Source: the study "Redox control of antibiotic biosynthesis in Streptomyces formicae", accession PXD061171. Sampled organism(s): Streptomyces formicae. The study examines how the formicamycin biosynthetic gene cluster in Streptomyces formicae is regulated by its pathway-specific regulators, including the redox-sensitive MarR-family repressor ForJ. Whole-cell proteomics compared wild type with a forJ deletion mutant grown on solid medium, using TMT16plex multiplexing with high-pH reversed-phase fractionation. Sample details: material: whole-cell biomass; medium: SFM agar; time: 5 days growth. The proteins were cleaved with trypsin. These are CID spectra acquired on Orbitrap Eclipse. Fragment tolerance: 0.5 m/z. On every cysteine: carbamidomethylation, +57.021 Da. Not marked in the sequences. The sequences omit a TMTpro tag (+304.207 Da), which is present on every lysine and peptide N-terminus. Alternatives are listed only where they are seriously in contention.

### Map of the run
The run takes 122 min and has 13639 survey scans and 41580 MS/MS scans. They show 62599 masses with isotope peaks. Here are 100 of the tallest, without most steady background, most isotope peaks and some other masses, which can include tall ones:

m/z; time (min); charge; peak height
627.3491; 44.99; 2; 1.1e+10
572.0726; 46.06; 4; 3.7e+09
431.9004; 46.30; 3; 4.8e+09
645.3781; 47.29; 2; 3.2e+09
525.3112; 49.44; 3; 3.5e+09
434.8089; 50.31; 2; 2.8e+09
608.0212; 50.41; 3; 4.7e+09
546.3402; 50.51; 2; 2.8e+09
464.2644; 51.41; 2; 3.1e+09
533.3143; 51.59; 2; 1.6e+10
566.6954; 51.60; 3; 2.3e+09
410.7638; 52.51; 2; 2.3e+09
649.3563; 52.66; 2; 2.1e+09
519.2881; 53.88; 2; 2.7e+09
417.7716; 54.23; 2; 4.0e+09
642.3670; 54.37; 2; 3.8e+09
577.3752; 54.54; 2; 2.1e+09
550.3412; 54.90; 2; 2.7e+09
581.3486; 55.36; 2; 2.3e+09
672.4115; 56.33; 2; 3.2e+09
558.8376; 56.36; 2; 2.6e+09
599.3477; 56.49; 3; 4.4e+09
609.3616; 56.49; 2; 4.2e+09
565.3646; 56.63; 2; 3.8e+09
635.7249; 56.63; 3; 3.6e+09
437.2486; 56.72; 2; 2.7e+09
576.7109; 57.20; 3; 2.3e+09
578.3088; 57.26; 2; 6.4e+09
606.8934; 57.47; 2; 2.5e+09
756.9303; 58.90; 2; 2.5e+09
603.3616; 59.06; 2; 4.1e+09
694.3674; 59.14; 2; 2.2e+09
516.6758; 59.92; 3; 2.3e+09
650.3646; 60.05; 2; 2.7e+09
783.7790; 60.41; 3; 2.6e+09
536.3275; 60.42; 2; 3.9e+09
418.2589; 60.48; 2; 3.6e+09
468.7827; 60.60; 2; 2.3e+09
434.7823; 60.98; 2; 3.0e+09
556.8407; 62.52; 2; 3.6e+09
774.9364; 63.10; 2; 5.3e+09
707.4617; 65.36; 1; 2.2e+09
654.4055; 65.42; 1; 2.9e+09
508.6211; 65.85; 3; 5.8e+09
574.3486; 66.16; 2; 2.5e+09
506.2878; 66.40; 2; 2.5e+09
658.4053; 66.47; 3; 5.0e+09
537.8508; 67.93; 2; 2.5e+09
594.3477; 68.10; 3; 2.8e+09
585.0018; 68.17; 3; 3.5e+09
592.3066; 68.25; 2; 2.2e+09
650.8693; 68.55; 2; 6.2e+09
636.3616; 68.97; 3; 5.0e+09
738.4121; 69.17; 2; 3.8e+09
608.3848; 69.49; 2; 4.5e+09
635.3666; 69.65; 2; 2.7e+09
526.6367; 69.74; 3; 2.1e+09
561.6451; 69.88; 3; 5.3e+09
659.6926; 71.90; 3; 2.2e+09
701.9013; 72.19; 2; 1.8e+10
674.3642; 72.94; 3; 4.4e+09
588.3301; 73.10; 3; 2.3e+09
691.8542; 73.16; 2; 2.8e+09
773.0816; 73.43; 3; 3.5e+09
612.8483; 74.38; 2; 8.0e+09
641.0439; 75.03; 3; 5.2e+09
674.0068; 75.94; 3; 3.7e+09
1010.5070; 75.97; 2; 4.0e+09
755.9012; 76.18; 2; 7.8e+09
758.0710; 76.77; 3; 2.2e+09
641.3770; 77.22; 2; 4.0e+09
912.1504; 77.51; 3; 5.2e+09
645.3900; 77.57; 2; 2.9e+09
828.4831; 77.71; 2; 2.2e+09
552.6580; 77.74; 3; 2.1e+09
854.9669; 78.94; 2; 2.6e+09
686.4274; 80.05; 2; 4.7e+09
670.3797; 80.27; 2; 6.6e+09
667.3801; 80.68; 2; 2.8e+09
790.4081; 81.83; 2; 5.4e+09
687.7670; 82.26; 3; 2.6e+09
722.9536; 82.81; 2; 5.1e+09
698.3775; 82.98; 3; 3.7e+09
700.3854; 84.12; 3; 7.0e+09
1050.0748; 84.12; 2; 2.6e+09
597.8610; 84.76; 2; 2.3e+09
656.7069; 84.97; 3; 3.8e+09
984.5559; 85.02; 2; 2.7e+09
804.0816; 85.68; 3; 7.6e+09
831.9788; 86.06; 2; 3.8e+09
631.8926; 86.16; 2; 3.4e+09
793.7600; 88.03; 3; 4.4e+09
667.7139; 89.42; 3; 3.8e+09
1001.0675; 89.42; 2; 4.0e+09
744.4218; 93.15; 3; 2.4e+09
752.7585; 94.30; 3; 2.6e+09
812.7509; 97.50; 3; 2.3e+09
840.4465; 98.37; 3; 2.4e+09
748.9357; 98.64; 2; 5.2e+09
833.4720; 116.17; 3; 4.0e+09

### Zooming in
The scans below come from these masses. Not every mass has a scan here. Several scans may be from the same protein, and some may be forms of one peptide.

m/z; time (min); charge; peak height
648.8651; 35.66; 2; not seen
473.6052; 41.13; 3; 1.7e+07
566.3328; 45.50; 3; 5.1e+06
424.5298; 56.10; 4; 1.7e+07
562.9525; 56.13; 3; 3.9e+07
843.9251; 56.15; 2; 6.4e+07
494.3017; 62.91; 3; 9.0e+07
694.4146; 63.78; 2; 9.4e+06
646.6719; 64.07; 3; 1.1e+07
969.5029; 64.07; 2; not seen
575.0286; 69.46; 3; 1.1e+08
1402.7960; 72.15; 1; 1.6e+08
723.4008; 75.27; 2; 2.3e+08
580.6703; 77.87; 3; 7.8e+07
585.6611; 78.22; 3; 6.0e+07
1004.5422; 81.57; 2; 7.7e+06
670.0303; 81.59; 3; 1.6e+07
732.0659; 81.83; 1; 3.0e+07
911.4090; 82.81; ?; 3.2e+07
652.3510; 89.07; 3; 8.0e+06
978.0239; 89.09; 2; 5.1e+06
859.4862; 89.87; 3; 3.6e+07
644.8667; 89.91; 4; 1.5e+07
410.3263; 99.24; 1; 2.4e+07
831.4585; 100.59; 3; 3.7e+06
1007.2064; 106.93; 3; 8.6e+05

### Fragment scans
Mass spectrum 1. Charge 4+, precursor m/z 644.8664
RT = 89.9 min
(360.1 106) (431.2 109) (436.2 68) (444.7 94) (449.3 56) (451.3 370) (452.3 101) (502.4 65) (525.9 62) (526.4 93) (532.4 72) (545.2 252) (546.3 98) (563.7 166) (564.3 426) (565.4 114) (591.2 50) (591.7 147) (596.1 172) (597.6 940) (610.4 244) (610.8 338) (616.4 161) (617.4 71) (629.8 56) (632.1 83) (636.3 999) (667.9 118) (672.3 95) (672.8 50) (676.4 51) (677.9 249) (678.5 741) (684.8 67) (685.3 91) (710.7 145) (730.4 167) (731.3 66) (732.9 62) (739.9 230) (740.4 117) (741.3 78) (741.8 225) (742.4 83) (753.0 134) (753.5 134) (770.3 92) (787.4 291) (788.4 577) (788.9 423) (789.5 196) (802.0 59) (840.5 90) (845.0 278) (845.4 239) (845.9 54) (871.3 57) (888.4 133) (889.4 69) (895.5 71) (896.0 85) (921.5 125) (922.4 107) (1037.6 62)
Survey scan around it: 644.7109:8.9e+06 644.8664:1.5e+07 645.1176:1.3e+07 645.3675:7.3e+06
Likeliest peptide: LLLVHPEVEIGALTGNANAGQR 99%
Protein: N-acetyl-gamma-glutamyl-phosphate reductase (argC, A0A291Q4J2)
Assigned peaks: 788.4: b12++ | 787.4: y8 | 845.0: b13++ | 545.2: y5 | 730.4: y7 | 616.4: y6 | 753.0: b11++ | 888.4: y9 | 667.9: b9++ | 431.2: y4 | 360.1: y3 | 546.3: y5 isotope | 444.7: y9++ | 770.3: y8-NH3 | 896.0: b14++ | 617.4: y6 isotope | 889.4: y9 isotope | 731.3: y7 isotope | 871.3: y9-NH3

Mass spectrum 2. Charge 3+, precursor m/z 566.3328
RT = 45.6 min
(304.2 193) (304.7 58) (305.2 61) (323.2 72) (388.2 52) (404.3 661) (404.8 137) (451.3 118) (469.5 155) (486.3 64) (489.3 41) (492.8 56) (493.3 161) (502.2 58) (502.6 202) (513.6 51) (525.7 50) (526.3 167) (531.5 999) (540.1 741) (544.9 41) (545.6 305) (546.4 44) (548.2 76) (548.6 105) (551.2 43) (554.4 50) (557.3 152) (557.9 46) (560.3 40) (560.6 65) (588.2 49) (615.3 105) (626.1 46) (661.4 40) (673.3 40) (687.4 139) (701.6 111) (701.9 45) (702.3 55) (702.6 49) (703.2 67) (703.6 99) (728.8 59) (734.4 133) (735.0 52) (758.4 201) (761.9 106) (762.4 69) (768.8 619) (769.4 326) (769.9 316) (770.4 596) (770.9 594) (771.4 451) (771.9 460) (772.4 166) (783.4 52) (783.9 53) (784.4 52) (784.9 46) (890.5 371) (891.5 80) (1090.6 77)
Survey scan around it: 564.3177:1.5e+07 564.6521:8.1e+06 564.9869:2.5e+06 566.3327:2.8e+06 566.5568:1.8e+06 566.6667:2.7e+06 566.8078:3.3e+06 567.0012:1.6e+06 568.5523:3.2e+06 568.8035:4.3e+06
Likeliest peptide: ALQSADAEKR 35%
Protein: Arogenate dehydrogenase (KY5_1658c, A0A291Q596), if the peptide is right
Assigned peaks: 404.3: y4++ | 890.5: b6 | 545.6: b8++ | 758.4: b5-NH3 | 304.2: y2++ | 687.4: b4-NH3 | 761.9: b9++ | 891.5: b6 isotope | 1090.6: b8 | 489.3: b2 | 661.4: y9++

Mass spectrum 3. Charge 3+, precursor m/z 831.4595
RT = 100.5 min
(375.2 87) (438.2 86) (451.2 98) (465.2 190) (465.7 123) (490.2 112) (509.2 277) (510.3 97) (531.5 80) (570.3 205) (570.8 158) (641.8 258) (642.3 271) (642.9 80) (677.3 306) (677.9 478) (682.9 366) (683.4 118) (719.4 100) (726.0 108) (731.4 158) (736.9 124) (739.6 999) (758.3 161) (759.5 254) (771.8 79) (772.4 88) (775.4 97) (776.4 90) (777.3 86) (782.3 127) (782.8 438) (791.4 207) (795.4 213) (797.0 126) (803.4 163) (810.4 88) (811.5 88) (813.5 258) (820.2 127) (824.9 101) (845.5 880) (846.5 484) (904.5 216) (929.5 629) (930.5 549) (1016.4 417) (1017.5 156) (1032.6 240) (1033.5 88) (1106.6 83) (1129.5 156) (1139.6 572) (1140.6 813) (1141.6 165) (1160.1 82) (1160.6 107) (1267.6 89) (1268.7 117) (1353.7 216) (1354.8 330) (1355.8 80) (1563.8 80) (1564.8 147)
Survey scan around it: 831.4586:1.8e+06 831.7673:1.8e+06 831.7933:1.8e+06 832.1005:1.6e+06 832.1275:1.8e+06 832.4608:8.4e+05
Likeliest peptide: LLGEQPPWGAPIPTQEWLR 90%
Protein: Metal-dependent hydrolase (KY5_3994, A0A291QBK6)
Assigned peaks: 845.5: b5 | 929.5: y7 | 1139.6: y9 | 846.5: b5 isotope | 782.8: b12++ | 677.3: b10++ | 642.3: b9++ | 1353.7: b10 | 465.2: y7++ | 731.4: y5 | 570.8: y9++ | 726.0: b11++ | 824.9: y14++ | 1267.6: y11 | 1160.1: b18++ | 531.5: b2 | 1563.8: b12

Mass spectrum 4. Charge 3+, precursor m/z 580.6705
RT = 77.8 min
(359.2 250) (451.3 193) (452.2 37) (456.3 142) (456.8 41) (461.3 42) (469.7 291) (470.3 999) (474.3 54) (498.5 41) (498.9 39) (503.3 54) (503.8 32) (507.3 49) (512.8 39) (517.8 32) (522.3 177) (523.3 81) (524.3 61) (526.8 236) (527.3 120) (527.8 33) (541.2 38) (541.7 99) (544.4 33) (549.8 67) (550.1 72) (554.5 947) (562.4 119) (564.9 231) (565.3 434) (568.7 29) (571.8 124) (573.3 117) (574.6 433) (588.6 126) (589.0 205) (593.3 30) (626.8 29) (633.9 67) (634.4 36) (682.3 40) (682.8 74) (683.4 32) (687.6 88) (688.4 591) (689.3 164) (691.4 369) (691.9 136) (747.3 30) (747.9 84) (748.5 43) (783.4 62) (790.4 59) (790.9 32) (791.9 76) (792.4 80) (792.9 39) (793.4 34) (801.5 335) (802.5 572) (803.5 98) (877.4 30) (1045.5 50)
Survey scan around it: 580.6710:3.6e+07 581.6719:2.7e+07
Likeliest peptide: VVALDHIDVDIAR 99%
Protein: Methionine ABC transporter ATP-binding protein (KY5_3312c, A0A291Q956)
Assigned peaks: 688.4: y6 | 802.5: b5 | 574.6: prec-H2O+++ | 691.4: b10++ | 801.5: y7 | 469.7: y8++ | 359.2: y3 | 526.8: b7++ | 689.3: y6 isotope | 456.3: y4-H2O | 573.3: y5 | 803.5: b5 isotope | 687.6: b4 | 747.9: b11++ | 633.9: b9++ | 474.3: y4 | 503.3: b2

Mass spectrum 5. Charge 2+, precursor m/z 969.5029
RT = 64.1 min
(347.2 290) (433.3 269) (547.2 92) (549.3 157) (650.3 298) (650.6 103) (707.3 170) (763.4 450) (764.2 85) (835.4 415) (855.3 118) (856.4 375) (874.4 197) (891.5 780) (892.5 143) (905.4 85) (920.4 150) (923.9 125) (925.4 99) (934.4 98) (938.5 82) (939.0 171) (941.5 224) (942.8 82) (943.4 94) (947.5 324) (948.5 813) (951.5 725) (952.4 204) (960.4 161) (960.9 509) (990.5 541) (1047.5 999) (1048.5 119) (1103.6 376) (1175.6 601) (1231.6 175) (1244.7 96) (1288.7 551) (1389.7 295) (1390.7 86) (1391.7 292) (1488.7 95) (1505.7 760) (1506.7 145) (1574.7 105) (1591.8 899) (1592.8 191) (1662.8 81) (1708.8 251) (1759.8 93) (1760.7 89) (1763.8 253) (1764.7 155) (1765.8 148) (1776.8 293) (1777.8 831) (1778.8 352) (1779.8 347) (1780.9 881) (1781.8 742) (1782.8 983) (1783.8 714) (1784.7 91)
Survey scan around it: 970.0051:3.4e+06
Likeliest peptide: QNCQLVQLTSDATR 99%
Protein: Transcriptional regulator (KY5_4028, A0A291QC15)
Assigned peaks: 1047.5: b6 | 1591.8: b11 | 948.5: b5 | 891.5: y8 | 1505.7: y13 | 1175.6: b7 | 1288.7: b8 | 990.5: y9 | 960.9: prec-H2O++ | 763.4: y7 | 835.4: b4 | 1103.6: y10 | 650.3: y6 | 1389.7: b9 | 1391.7: y12 | 347.2: y3 | 433.3: b1 | 1763.8: b13 | 874.4: y8-NH3 | 1592.8: b11 isotope | 1231.6: y11 | 707.3: b3 | 549.3: y5 | 1764.7: b13 isotope | 920.4: a5 | 1506.7: y13 isotope | 892.5: y8 isotope | 1048.5: b6 isotope | 1574.7: b11-NH3 | 1488.7: y13-NH3 | 547.2: b2 | 1390.7: b9 isotope | 764.2: y7 isotope | 1662.8: b12

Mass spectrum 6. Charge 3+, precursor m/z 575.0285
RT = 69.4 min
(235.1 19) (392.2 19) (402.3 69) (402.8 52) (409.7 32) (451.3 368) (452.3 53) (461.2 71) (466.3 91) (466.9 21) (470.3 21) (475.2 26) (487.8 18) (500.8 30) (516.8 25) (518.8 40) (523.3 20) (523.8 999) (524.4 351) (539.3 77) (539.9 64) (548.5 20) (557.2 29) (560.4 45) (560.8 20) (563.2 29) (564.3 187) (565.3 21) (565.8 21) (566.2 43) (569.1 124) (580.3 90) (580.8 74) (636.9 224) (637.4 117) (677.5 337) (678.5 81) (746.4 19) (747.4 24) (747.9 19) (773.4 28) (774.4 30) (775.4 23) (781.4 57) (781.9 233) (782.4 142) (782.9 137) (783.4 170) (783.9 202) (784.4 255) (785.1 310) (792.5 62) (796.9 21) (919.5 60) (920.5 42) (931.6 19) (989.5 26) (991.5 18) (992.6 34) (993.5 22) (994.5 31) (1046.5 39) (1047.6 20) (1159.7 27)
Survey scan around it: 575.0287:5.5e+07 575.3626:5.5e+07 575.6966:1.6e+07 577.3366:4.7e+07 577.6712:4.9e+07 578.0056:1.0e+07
Likeliest peptide: RNATALDLIK 99%
Protein: SIMPL domain-containing protein (KY5_1973c, A0A291Q5H4)
Assigned peaks: 523.8: b7++ | 451.3: y1 | 677.5: y3 | 636.9: b9++ | 564.3: y2 | 569.1: prec-H2O+++ | 466.3: b6++ | 580.3: b8++ | 678.5: y3 isotope | 539.3: y7++ | 461.2: b1 | 792.5: y4 | 452.3: y1 isotope | 1046.5: b7 | 409.7: b5++ | 774.4: y4-H2O | 557.2: b2-H2O | 1159.7: b8 | 747.4: b4 | 565.3: y2 isotope | 1047.6: b7 isotope | 931.6: b6

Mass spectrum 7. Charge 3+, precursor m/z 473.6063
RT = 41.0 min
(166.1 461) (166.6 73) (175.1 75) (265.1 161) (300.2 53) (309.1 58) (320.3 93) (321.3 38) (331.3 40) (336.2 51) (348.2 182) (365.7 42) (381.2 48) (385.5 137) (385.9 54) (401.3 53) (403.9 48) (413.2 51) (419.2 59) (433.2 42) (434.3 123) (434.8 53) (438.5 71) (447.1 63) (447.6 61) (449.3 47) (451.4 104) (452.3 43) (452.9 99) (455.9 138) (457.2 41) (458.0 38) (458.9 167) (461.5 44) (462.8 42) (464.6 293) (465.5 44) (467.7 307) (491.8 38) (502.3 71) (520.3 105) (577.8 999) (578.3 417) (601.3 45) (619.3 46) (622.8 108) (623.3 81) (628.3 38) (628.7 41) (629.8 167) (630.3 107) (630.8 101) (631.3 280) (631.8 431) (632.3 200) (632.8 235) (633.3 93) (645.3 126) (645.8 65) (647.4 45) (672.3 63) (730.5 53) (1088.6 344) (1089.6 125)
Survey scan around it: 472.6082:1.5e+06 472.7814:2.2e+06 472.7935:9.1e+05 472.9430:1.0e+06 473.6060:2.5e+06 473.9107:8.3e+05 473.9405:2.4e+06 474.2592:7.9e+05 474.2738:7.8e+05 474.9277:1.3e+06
Likeliest peptide: QSPLAATDRR 98%
Protein: 5'-deoxynucleotidase (KY5_3241, A0A291Q990)
Assigned peaks: 166.1: y2++ | 1088.6: b8 | 467.7: prec-H2O+++ | 1089.6: b8 isotope | 622.8: b9++ | 520.3: b2 | 175.1: y1 | 502.3: b2-H2O | 401.3: b5++ | 730.5: b4 | 433.2: b1 | 331.3: y2

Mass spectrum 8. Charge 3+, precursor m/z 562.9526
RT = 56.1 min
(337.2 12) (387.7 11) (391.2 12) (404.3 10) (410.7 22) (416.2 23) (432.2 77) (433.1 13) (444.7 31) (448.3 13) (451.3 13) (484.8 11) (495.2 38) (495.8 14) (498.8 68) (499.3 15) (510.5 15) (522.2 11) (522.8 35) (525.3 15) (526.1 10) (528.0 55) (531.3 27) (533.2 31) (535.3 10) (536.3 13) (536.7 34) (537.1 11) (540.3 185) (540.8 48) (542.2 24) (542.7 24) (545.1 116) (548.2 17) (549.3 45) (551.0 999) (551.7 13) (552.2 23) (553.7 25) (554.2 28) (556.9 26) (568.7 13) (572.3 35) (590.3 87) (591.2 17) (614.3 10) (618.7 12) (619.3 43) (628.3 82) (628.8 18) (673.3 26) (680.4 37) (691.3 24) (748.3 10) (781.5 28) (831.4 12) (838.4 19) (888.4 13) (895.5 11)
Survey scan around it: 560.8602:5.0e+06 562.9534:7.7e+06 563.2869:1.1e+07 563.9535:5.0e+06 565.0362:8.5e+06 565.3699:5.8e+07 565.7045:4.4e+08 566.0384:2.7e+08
Likeliest peptide: VFETGGTTGTPCR 99%
Protein: EhpF (KY5_6965c, A0A291QKJ4)
Assigned peaks: 540.3: b8-H2O++ | 590.3: y5 | 628.3: b10++ | 432.2: y3 | 498.8: b7++ | 549.3: b8++ | 619.3: b10-H2O++ | 680.4: b3 | 572.3: y5-H2O | 533.2: y4 | 781.5: b4 | 673.3: y6-H2O | 691.3: y6 | 591.2: y5 isotope | 433.1: y3 isotope

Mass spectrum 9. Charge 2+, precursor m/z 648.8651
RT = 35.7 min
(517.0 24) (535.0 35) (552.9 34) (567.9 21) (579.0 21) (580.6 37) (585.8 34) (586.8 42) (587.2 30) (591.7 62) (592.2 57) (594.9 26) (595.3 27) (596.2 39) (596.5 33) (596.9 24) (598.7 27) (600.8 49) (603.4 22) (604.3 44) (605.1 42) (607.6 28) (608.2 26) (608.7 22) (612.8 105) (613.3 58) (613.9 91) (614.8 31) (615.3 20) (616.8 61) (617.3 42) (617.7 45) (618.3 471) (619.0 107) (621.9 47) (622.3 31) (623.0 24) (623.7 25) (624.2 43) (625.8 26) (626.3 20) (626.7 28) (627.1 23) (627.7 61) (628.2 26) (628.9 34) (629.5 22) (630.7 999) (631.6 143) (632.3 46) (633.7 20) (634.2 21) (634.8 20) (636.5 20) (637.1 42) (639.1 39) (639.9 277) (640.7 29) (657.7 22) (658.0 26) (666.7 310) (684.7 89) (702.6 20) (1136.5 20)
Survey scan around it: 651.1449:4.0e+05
Likeliest peptide: no confident match

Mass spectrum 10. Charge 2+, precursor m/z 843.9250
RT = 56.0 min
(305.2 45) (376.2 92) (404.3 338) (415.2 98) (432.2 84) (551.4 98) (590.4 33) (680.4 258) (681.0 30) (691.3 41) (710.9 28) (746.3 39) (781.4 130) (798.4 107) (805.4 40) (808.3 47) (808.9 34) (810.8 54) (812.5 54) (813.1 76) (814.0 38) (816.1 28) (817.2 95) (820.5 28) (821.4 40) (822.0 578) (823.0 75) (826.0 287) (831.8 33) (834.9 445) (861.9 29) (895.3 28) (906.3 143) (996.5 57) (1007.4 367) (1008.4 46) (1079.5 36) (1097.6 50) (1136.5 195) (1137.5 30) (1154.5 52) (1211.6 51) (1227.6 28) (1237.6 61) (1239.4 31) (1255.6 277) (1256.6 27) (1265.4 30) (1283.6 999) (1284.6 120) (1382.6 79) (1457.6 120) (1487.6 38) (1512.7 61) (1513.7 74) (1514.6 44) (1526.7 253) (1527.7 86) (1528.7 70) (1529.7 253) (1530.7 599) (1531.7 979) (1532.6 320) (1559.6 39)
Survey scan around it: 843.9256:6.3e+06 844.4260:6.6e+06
Same neutral mass as scan 8, in a different charge state and at about the same time. Recurring here: scan 8's b3, b4, y3, y5 and y6.
Likeliest peptide: VFETGGTTGTPCR 99%
Protein: EhpF (KY5_6965c, A0A291QKJ4)
Assigned peaks: 1283.6: y12 | 834.9: prec-H2O++ | 1007.4: y10 | 404.3: b1 | 1255.6: b10 | 680.4: b3 | 1136.5: y11 | 906.3: y9 | 781.4: b4 | 1284.6: y12 isotope | 415.2: y3-NH3 | 551.4: b2 | 376.2: a1 | 432.2: y3 | 1237.6: b10-H2O | 1512.7: b12 | 996.5: b7 | 1154.5: b9 | 1097.6: b8 | 1008.4: y10 isotope | 691.3: y6 | 821.4: b5-NH3 | 1079.5: b8-H2O | 590.4: y5 | 1137.5: y11 isotope | 820.5: b5-H2O | 895.3: b6 | 1227.6: a10 | 1256.6: b10 isotope

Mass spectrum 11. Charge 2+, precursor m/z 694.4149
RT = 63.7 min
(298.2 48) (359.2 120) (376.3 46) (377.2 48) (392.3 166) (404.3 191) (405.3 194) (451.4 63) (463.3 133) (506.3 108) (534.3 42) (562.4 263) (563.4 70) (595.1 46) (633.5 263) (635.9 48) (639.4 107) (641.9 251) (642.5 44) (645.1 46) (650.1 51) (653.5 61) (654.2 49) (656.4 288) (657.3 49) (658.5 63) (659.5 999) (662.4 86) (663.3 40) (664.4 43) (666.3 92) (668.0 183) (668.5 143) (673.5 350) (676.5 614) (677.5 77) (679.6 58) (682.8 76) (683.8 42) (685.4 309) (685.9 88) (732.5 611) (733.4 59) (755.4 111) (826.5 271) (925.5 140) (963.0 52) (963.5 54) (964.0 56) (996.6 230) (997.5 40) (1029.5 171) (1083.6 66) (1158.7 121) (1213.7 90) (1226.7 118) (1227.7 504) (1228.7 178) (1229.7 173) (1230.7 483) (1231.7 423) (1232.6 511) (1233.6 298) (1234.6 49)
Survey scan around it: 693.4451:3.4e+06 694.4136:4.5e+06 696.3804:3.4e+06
Likeliest peptide: SAVAVPAELAR 99%
Protein: Uncharacterized protein (KY5_6039, A0A291QHR2)
Assigned peaks: 732.5: b5 | 685.4: prec-H2O++ | 656.4: y6 | 826.5: y8 | 562.4: b3 | 633.5: b4 | 996.6: y10 | 1029.5: b8 | 392.3: b1 | 925.5: y9 | 463.3: b2 | 359.2: y3 | 755.4: y7 | 639.4: y6-NH3 | 1213.7: b10 | 563.4: b3 isotope | 733.4: b5 isotope | 657.3: y6 isotope | 534.3: a3 | 997.5: y10 isotope

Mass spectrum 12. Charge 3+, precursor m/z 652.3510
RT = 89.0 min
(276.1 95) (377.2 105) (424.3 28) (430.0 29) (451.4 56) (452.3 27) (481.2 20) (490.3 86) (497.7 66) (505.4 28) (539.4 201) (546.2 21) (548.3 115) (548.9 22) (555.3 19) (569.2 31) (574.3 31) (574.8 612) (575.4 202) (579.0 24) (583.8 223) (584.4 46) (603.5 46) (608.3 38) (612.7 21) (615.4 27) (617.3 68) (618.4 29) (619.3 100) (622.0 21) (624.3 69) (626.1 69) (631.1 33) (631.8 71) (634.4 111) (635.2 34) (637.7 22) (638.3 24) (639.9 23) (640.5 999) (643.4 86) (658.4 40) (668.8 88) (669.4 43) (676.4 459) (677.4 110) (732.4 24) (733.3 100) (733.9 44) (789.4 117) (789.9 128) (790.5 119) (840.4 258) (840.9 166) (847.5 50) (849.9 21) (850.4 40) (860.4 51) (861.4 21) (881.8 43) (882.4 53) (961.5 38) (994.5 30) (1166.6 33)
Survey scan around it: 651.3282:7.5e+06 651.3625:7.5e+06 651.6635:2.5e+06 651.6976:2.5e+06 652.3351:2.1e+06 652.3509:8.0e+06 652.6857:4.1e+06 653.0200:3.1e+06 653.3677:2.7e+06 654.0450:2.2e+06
Likeliest peptide: AELNDFTALGELTTR 99%
Protein: SIMPL domain-containing protein (KY5_1973c, A0A291Q5H4)
Assigned peaks: 640.5: b9++ | 574.8: b8-H2O++ | 676.4: y6 | 840.4: b13++ | 583.8: b8++ | 539.4: b7-H2O++ | 789.9: b12++ | 789.4: y7 | 548.3: b7++ | 677.4: y6 isotope | 377.2: y3 | 733.3: b11++ | 619.3: y5 | 276.1: y2 | 668.8: b10++ | 490.3: y4 | 860.4: y8 | 847.5: b5 | 658.4: y6-H2O | 961.5: y9 | 1166.6: b8 | 994.5: b6 | 505.4: b2 | 732.4: b4 | 861.4: y8 isotope

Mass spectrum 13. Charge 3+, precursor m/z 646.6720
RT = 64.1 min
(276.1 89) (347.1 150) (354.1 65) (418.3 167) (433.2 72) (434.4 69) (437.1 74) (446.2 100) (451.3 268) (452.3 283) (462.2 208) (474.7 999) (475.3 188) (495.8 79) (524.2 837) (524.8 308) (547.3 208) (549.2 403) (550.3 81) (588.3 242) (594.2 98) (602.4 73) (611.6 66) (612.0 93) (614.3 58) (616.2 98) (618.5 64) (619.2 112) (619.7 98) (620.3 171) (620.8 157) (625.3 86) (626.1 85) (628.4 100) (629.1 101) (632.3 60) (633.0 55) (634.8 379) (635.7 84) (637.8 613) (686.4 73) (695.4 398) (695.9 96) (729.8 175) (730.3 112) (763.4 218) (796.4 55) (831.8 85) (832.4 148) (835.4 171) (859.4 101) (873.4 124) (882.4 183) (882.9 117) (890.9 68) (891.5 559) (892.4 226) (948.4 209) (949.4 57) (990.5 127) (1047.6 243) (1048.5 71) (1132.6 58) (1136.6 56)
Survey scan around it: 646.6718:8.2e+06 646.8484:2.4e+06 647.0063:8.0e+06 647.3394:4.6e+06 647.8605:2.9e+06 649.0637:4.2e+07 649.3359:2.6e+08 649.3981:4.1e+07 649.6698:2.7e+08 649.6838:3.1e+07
The same neutral mass as scan 5, in a different charge state and at about the same time. Shared peaks include scan 5's b4, b5, b6, y3, y5, y7, y8 and y9.
Likeliest peptide: QNCQLVQLTSDATR 99%
Protein: Transcriptional regulator (KY5_4028, A0A291QC15)
Assigned peaks: 474.7: b5++ | 524.2: b6++ | 891.5: y8 | 549.2: y5 | 695.4: b9++ | 1047.6: b6 | 588.3: b7++ | 892.4: y8 isotope | 763.4: y7 | 948.4: b5 | 462.2: y4 | 547.3: b2 | 882.4: b13++ | 835.4: b4 | 347.1: y3 | 832.4: b12++ | 990.5: y9 | 873.4: b13-H2O++ or y8-H2O | 446.2: y8++ | 616.2: y11++ | 276.1: y2 | 550.3: y5 isotope | 495.8: y9++ | 686.4: b9-H2O++ | 433.2: b1 | 1048.5: b6 isotope | 632.3: y6-H2O | 949.4: b5 isotope | 796.4: b11++

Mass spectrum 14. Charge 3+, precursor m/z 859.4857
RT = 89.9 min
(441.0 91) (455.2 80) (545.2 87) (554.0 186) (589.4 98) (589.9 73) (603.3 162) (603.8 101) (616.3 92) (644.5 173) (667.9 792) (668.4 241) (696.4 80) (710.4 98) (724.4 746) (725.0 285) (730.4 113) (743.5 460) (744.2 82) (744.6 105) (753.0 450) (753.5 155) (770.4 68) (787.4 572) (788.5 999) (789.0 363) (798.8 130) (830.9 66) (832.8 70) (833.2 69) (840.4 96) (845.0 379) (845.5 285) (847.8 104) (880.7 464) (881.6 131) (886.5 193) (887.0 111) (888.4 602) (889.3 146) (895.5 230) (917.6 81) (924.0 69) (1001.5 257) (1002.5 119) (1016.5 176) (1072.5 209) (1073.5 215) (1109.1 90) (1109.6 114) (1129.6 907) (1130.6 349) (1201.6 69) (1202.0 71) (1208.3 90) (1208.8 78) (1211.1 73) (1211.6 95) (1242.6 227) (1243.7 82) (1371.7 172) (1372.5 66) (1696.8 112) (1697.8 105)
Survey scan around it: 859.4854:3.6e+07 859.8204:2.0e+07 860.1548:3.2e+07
The same neutral mass as scan 1, at another charge and at about the same time. Recurring here: scan 1's b12++, b13++, b14++, y5, y6, y7, y8 and y9.
Likeliest peptide: LLLVHPEVEIGALTGNANAGQR 99%
Protein: N-acetyl-gamma-glutamyl-phosphate reductase (argC, A0A291Q4J2)
Assigned peaks: 788.5: b12++ | 1129.6: y12 | 667.9: b9++ | 724.4: b10++ | 888.4: y9 | 787.4: y8 | 880.7: b5 | 743.5: b4 | 753.0: b11++ | 845.0: b13++ | 1130.6: y12 isotope | 1001.5: y10 | 895.5: b14++ | 1242.6: y13 | 1073.5: b18++ | 1072.5: y11 | 886.5: b14-H2O++ | 554.0: b7++ | 1016.5: b17++ | 644.5: b3 | 1371.7: y14 | 603.3: b8++ | 889.3: y9 isotope | 881.6: b5 isotope | 1002.5: y10 isotope | 1109.6: b19++ | 730.4: y7 | 1696.8: y17 | 1697.8: y17 isotope | 840.4: y17-NH3++ or y17-H2O++ | 616.3: y6 | 441.0: b5++ | 545.2: y5 | 744.2: b11-H2O++ | 1243.7: y13 isotope | 917.6: y18++ | 1202.0: b21++ | 924.0: b15++ | 770.4: y8-NH3 | 1372.5: y14 isotope

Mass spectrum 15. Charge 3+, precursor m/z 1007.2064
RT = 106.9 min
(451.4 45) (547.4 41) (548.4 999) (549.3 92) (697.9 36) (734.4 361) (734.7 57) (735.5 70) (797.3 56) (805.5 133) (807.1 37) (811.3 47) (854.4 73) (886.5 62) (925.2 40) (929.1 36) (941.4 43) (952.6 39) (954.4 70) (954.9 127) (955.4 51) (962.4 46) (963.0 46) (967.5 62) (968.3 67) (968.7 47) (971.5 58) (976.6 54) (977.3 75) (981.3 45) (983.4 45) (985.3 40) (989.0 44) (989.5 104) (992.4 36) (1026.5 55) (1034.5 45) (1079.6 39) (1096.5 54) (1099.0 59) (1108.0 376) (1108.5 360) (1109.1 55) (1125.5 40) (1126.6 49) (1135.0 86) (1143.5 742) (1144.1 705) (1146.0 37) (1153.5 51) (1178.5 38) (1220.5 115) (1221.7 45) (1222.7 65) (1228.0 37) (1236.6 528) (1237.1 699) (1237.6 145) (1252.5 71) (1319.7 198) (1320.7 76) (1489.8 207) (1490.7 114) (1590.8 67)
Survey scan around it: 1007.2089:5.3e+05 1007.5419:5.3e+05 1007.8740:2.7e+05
Likeliest peptide: PLFEDGASVVGLTFDAQYAWPK 99%
Protein: Enoyl-[acyl-carrier-protein] reductase [NADH] (KY5_1719c, A0A291Q5H1)
Assigned peaks: 548.4: y2 | 1143.5: b19++ | 1236.6: b20++ | 1108.0: b18++ | 734.4: y3 | 1489.8: b12 | 1319.7: b10 | 805.5: y4 | 1220.5: b9 | 1490.7: b12 isotope | 549.3: y2 isotope | 1135.0: b19-H2O++ or b19-NH3++ | 1320.7: b10 isotope | 1590.8: b13 | 1026.5: b17++ | 1096.5: y6 | 962.4: b16++ | 1034.5: b7 | 451.4: y1 | 1079.6: y6-NH3

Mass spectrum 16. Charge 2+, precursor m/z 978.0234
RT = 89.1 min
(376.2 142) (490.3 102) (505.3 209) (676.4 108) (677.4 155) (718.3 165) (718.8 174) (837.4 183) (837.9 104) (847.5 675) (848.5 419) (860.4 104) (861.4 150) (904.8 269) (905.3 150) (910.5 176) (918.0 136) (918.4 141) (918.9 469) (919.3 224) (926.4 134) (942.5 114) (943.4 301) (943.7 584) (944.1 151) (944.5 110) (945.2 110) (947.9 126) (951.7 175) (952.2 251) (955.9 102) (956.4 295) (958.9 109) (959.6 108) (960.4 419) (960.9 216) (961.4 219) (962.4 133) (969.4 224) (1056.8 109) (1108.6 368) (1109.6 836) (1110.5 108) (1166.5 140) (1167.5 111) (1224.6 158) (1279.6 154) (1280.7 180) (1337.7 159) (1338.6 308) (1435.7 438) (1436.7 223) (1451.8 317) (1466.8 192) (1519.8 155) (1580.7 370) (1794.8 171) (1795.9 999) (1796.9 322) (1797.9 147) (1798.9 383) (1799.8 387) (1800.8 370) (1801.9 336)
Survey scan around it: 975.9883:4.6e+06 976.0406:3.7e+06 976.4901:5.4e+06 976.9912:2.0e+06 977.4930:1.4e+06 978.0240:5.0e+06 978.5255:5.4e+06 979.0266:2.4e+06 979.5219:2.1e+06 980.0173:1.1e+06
Same neutral mass as scan 12, at another charge and at about the same time. Shared peaks include scan 12's b2, b5, b8, y4, y6 and y8.
Likeliest peptide: AELNDFTALGELTTR 90%
Protein: SIMPL domain-containing protein (KY5_1973c, A0A291Q5H4)
Assigned peaks: 847.5: b5 | 848.5: b5 isotope | 1108.6: y10 | 505.3: b2 | 1337.7: y12 | 1279.6: b9 | 376.2: b1 | 1166.5: b8 | 1167.5: b8 isotope | 676.4: y6 | 860.4: y8 | 490.3: y4

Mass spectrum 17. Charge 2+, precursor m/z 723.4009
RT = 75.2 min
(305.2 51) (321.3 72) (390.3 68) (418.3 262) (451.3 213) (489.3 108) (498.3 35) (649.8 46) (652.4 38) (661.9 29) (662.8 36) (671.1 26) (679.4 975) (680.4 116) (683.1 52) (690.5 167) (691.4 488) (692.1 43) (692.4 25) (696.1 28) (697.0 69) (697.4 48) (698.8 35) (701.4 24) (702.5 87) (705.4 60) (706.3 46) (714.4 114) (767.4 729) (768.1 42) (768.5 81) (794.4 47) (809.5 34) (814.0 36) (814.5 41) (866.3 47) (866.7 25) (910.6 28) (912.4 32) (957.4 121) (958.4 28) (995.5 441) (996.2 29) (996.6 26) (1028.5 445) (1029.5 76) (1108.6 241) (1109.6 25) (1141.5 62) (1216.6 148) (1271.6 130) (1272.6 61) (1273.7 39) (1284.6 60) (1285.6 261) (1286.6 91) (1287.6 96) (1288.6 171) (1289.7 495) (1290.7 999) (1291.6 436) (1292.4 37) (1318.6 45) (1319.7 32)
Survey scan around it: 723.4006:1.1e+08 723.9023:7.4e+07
Likeliest peptide: LAYDVEIYR 99%
Protein: EhpF (KY5_6965c, A0A291QKJ4)
Assigned peaks: 679.4: y5 | 767.4: b4 | 1028.5: y8 | 995.5: b6 | 418.3: b1 | 1108.6: b7 | 451.3: y3 | 1271.6: b8 | 957.4: y7 | 680.4: y5 isotope | 714.4: prec-H2O++ | 489.3: b2 | 1029.5: y8 isotope | 390.3: a1 | 1272.6: b8 isotope | 794.4: y6 | 866.3: b5 | 652.4: b3 | 958.4: y7 isotope | 1109.6: b7 isotope

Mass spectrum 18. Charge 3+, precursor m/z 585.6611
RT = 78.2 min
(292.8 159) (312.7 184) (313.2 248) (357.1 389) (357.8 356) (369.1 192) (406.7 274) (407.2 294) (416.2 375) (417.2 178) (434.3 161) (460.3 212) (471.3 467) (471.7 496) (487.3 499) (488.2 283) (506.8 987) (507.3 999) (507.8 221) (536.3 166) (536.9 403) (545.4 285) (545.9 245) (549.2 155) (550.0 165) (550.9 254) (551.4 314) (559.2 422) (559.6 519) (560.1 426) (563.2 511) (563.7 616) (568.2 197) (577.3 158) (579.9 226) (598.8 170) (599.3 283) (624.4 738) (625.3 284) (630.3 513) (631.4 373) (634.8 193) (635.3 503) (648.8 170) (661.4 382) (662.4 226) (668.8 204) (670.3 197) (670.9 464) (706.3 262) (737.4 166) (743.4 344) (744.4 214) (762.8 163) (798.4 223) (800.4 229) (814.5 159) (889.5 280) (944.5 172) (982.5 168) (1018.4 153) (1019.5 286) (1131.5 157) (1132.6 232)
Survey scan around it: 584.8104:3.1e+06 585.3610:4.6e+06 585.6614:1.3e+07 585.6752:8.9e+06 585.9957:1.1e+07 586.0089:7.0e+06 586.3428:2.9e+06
Likeliest peptide: DLAGIDELHAALGR 99%
Protein: Putative aminoglycoside phosphotransferase (KY5_1548, A0A291Q4Z1)
Assigned peaks: 624.4: y6 | 635.3: b9++ | 487.3: y5 | 661.4: b4 | 416.2: y4 | 625.3: y6 isotope | 889.5: b6 | 706.3: b11++ | 579.9: prec-H2O+++ | 668.8: y13++ | 670.3: b10++ | 369.1: y7++ | 312.7: y6++ | 737.4: y7 | 762.8: b12++ | 1131.5: b8 | 1018.4: b7

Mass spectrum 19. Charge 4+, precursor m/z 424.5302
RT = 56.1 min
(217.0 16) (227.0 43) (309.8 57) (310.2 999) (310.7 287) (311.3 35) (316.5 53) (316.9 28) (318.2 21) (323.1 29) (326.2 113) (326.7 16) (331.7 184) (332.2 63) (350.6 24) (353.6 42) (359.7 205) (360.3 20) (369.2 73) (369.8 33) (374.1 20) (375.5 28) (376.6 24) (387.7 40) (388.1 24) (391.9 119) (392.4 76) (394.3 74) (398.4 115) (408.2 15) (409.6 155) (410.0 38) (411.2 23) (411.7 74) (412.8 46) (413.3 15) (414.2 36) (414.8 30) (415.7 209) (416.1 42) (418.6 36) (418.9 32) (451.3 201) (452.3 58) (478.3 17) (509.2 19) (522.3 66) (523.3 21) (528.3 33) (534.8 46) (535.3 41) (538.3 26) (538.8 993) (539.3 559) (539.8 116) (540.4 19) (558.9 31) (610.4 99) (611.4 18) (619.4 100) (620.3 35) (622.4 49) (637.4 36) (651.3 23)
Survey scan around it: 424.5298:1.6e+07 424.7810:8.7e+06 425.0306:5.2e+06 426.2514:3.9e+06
Likeliest peptide: KLPEPAK 85%
Protein: Enoyl-[acyl-carrier-protein] reductase [NADH] (KY5_1719c, A0A291Q5H1)
Assigned peaks: 310.2: y3++ | 538.8: b4++ | 451.3: y1 | 619.4: y3 | 522.3: y2 | 452.3: y1 isotope | 620.3: y3 isotope | 523.3: y2 isotope

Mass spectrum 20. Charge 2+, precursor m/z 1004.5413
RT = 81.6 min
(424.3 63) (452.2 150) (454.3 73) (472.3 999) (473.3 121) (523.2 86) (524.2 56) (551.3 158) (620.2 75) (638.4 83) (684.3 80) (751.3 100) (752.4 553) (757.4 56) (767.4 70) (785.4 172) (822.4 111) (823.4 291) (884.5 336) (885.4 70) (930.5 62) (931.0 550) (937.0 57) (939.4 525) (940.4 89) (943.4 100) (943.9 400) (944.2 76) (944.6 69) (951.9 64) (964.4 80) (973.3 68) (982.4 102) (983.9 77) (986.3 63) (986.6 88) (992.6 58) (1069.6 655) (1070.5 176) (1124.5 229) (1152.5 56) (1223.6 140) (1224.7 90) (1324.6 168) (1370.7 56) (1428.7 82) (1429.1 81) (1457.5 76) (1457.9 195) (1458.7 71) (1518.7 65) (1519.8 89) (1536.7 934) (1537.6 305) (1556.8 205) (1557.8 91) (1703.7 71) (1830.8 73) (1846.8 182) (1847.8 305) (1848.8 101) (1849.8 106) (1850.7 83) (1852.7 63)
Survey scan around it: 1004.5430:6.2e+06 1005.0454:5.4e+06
Likeliest peptide: FVSFVNAPGTPDPTVR 99%
Protein: assimilatory sulfite reductase (ferredoxin) (KY5_2545, A0A291Q7V3)
Assigned peaks: 472.3: y4 | 1536.7: b12 | 1069.6: b7 | 939.4: y9 | 884.5: b5 | 1537.6: b12 isotope | 1124.5: y11 | 1556.8: y15 | 1457.9: y14 | 1070.5: b7 isotope | 785.4: y7 or b4 | 1324.6: b10 | 551.3: b2 | 452.2: b1 | 1223.6: y12 or b9 | 473.3: y4 isotope | 1557.8: y15 isotope | 940.4: y9 isotope | 1519.8: b12-NH3 | 523.2: a2 | 638.4: b3 | 684.3: y6 | 620.2: b3-H2O | 454.3: y4-H2O | 885.4: b5 isotope | 1518.7: b12-H2O | 424.3: a1 | 992.6: y10-H2O | 757.4: a4 | 1370.7: y13

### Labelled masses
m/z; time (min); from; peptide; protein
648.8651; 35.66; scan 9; unknown; -
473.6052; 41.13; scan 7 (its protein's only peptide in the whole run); QSPLAATDRR; 5'-deoxynucleotidase (A0A291Q990) (rests on one peptide)
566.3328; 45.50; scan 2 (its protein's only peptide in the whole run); ALQSADAEKR (only a guess); Arogenate dehydrogenase (A0A291Q596), if the peptide is right (rests on one peptide)
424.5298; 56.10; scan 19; KLPEPAK; Enoyl-[acyl-carrier-protein] reductase [NADH] (A0A291Q5H1)
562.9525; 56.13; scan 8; VFETGGTTGTPCR; EhpF (A0A291QKJ4)
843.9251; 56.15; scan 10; VFETGGTTGTPCR; EhpF (A0A291QKJ4)
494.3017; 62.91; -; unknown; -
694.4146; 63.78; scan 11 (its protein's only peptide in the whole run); SAVAVPAELAR; Uncharacterized protein (A0A291QHR2) (rests on one peptide)
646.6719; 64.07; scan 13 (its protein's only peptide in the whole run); QNCQLVQLTSDATR; Transcriptional regulator (A0A291QC15) (rests on one peptide)
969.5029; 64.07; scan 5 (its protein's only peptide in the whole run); QNCQLVQLTSDATR; Transcriptional regulator (A0A291QC15) (rests on one peptide)
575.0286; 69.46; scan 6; RNATALDLIK; SIMPL domain-containing protein (A0A291Q5H4)
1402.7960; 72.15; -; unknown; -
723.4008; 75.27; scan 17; LAYDVEIYR; EhpF (A0A291QKJ4)
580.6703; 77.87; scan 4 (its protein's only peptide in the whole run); VVALDHIDVDIAR; Methionine ABC transporter ATP-binding protein (A0A291Q956) (rests on one peptide)
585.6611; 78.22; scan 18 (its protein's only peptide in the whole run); DLAGIDELHAALGR; Putative aminoglycoside phosphotransferase (A0A291Q4Z1) (rests on one peptide)
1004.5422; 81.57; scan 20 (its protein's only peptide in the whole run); FVSFVNAPGTPDPTVR; assimilatory sulfite reductase (ferredoxin) (A0A291Q7V3) (rests on one peptide)
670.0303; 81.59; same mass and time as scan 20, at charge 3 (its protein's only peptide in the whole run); FVSFVNAPGTPDPTVR; assimilatory sulfite reductase (ferredoxin) (A0A291Q7V3) (rests on one peptide)
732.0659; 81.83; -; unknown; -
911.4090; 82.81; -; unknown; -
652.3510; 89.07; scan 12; AELNDFTALGELTTR; SIMPL domain-containing protein (A0A291Q5H4)
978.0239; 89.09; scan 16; AELNDFTALGELTTR; SIMPL domain-containing protein (A0A291Q5H4)
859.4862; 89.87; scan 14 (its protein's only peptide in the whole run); LLLVHPEVEIGALTGNANAGQR; argC (rests on one peptide)
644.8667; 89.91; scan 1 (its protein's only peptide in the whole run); LLLVHPEVEIGALTGNANAGQR; argC (rests on one peptide)
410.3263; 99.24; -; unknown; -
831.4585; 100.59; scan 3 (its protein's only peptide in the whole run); LLGEQPPWGAPIPTQEWLR; Metal-dependent hydrolase (A0A291QBK6) (rests on one peptide)
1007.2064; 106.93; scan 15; PLFEDGASVVGLTFDAQYAWPK; Enoyl-[acyl-carrier-protein] reductase [NADH] (A0A291Q5H1)

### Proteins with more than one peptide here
- Scans 6, 12 and 16: 2 peptides of SIMPL domain-containing protein (KY5_1973c, A0A291Q5H4). These scans cover residues 56-65 and 105-119 of its 242 residues.
- Scans 8, 10 and 17: 2 peptides of EhpF (KY5_6965c, A0A291QKJ4). These scans cover residues 96-108 and 115-123 of its 372 residues.
- Scans 15 and 19: 2 peptides of Enoyl-[acyl-carrier-protein] reductase [NADH] (KY5_1719c, A0A291Q5H1). These scans cover residues 53-59 and 130-151 of its 253 residues.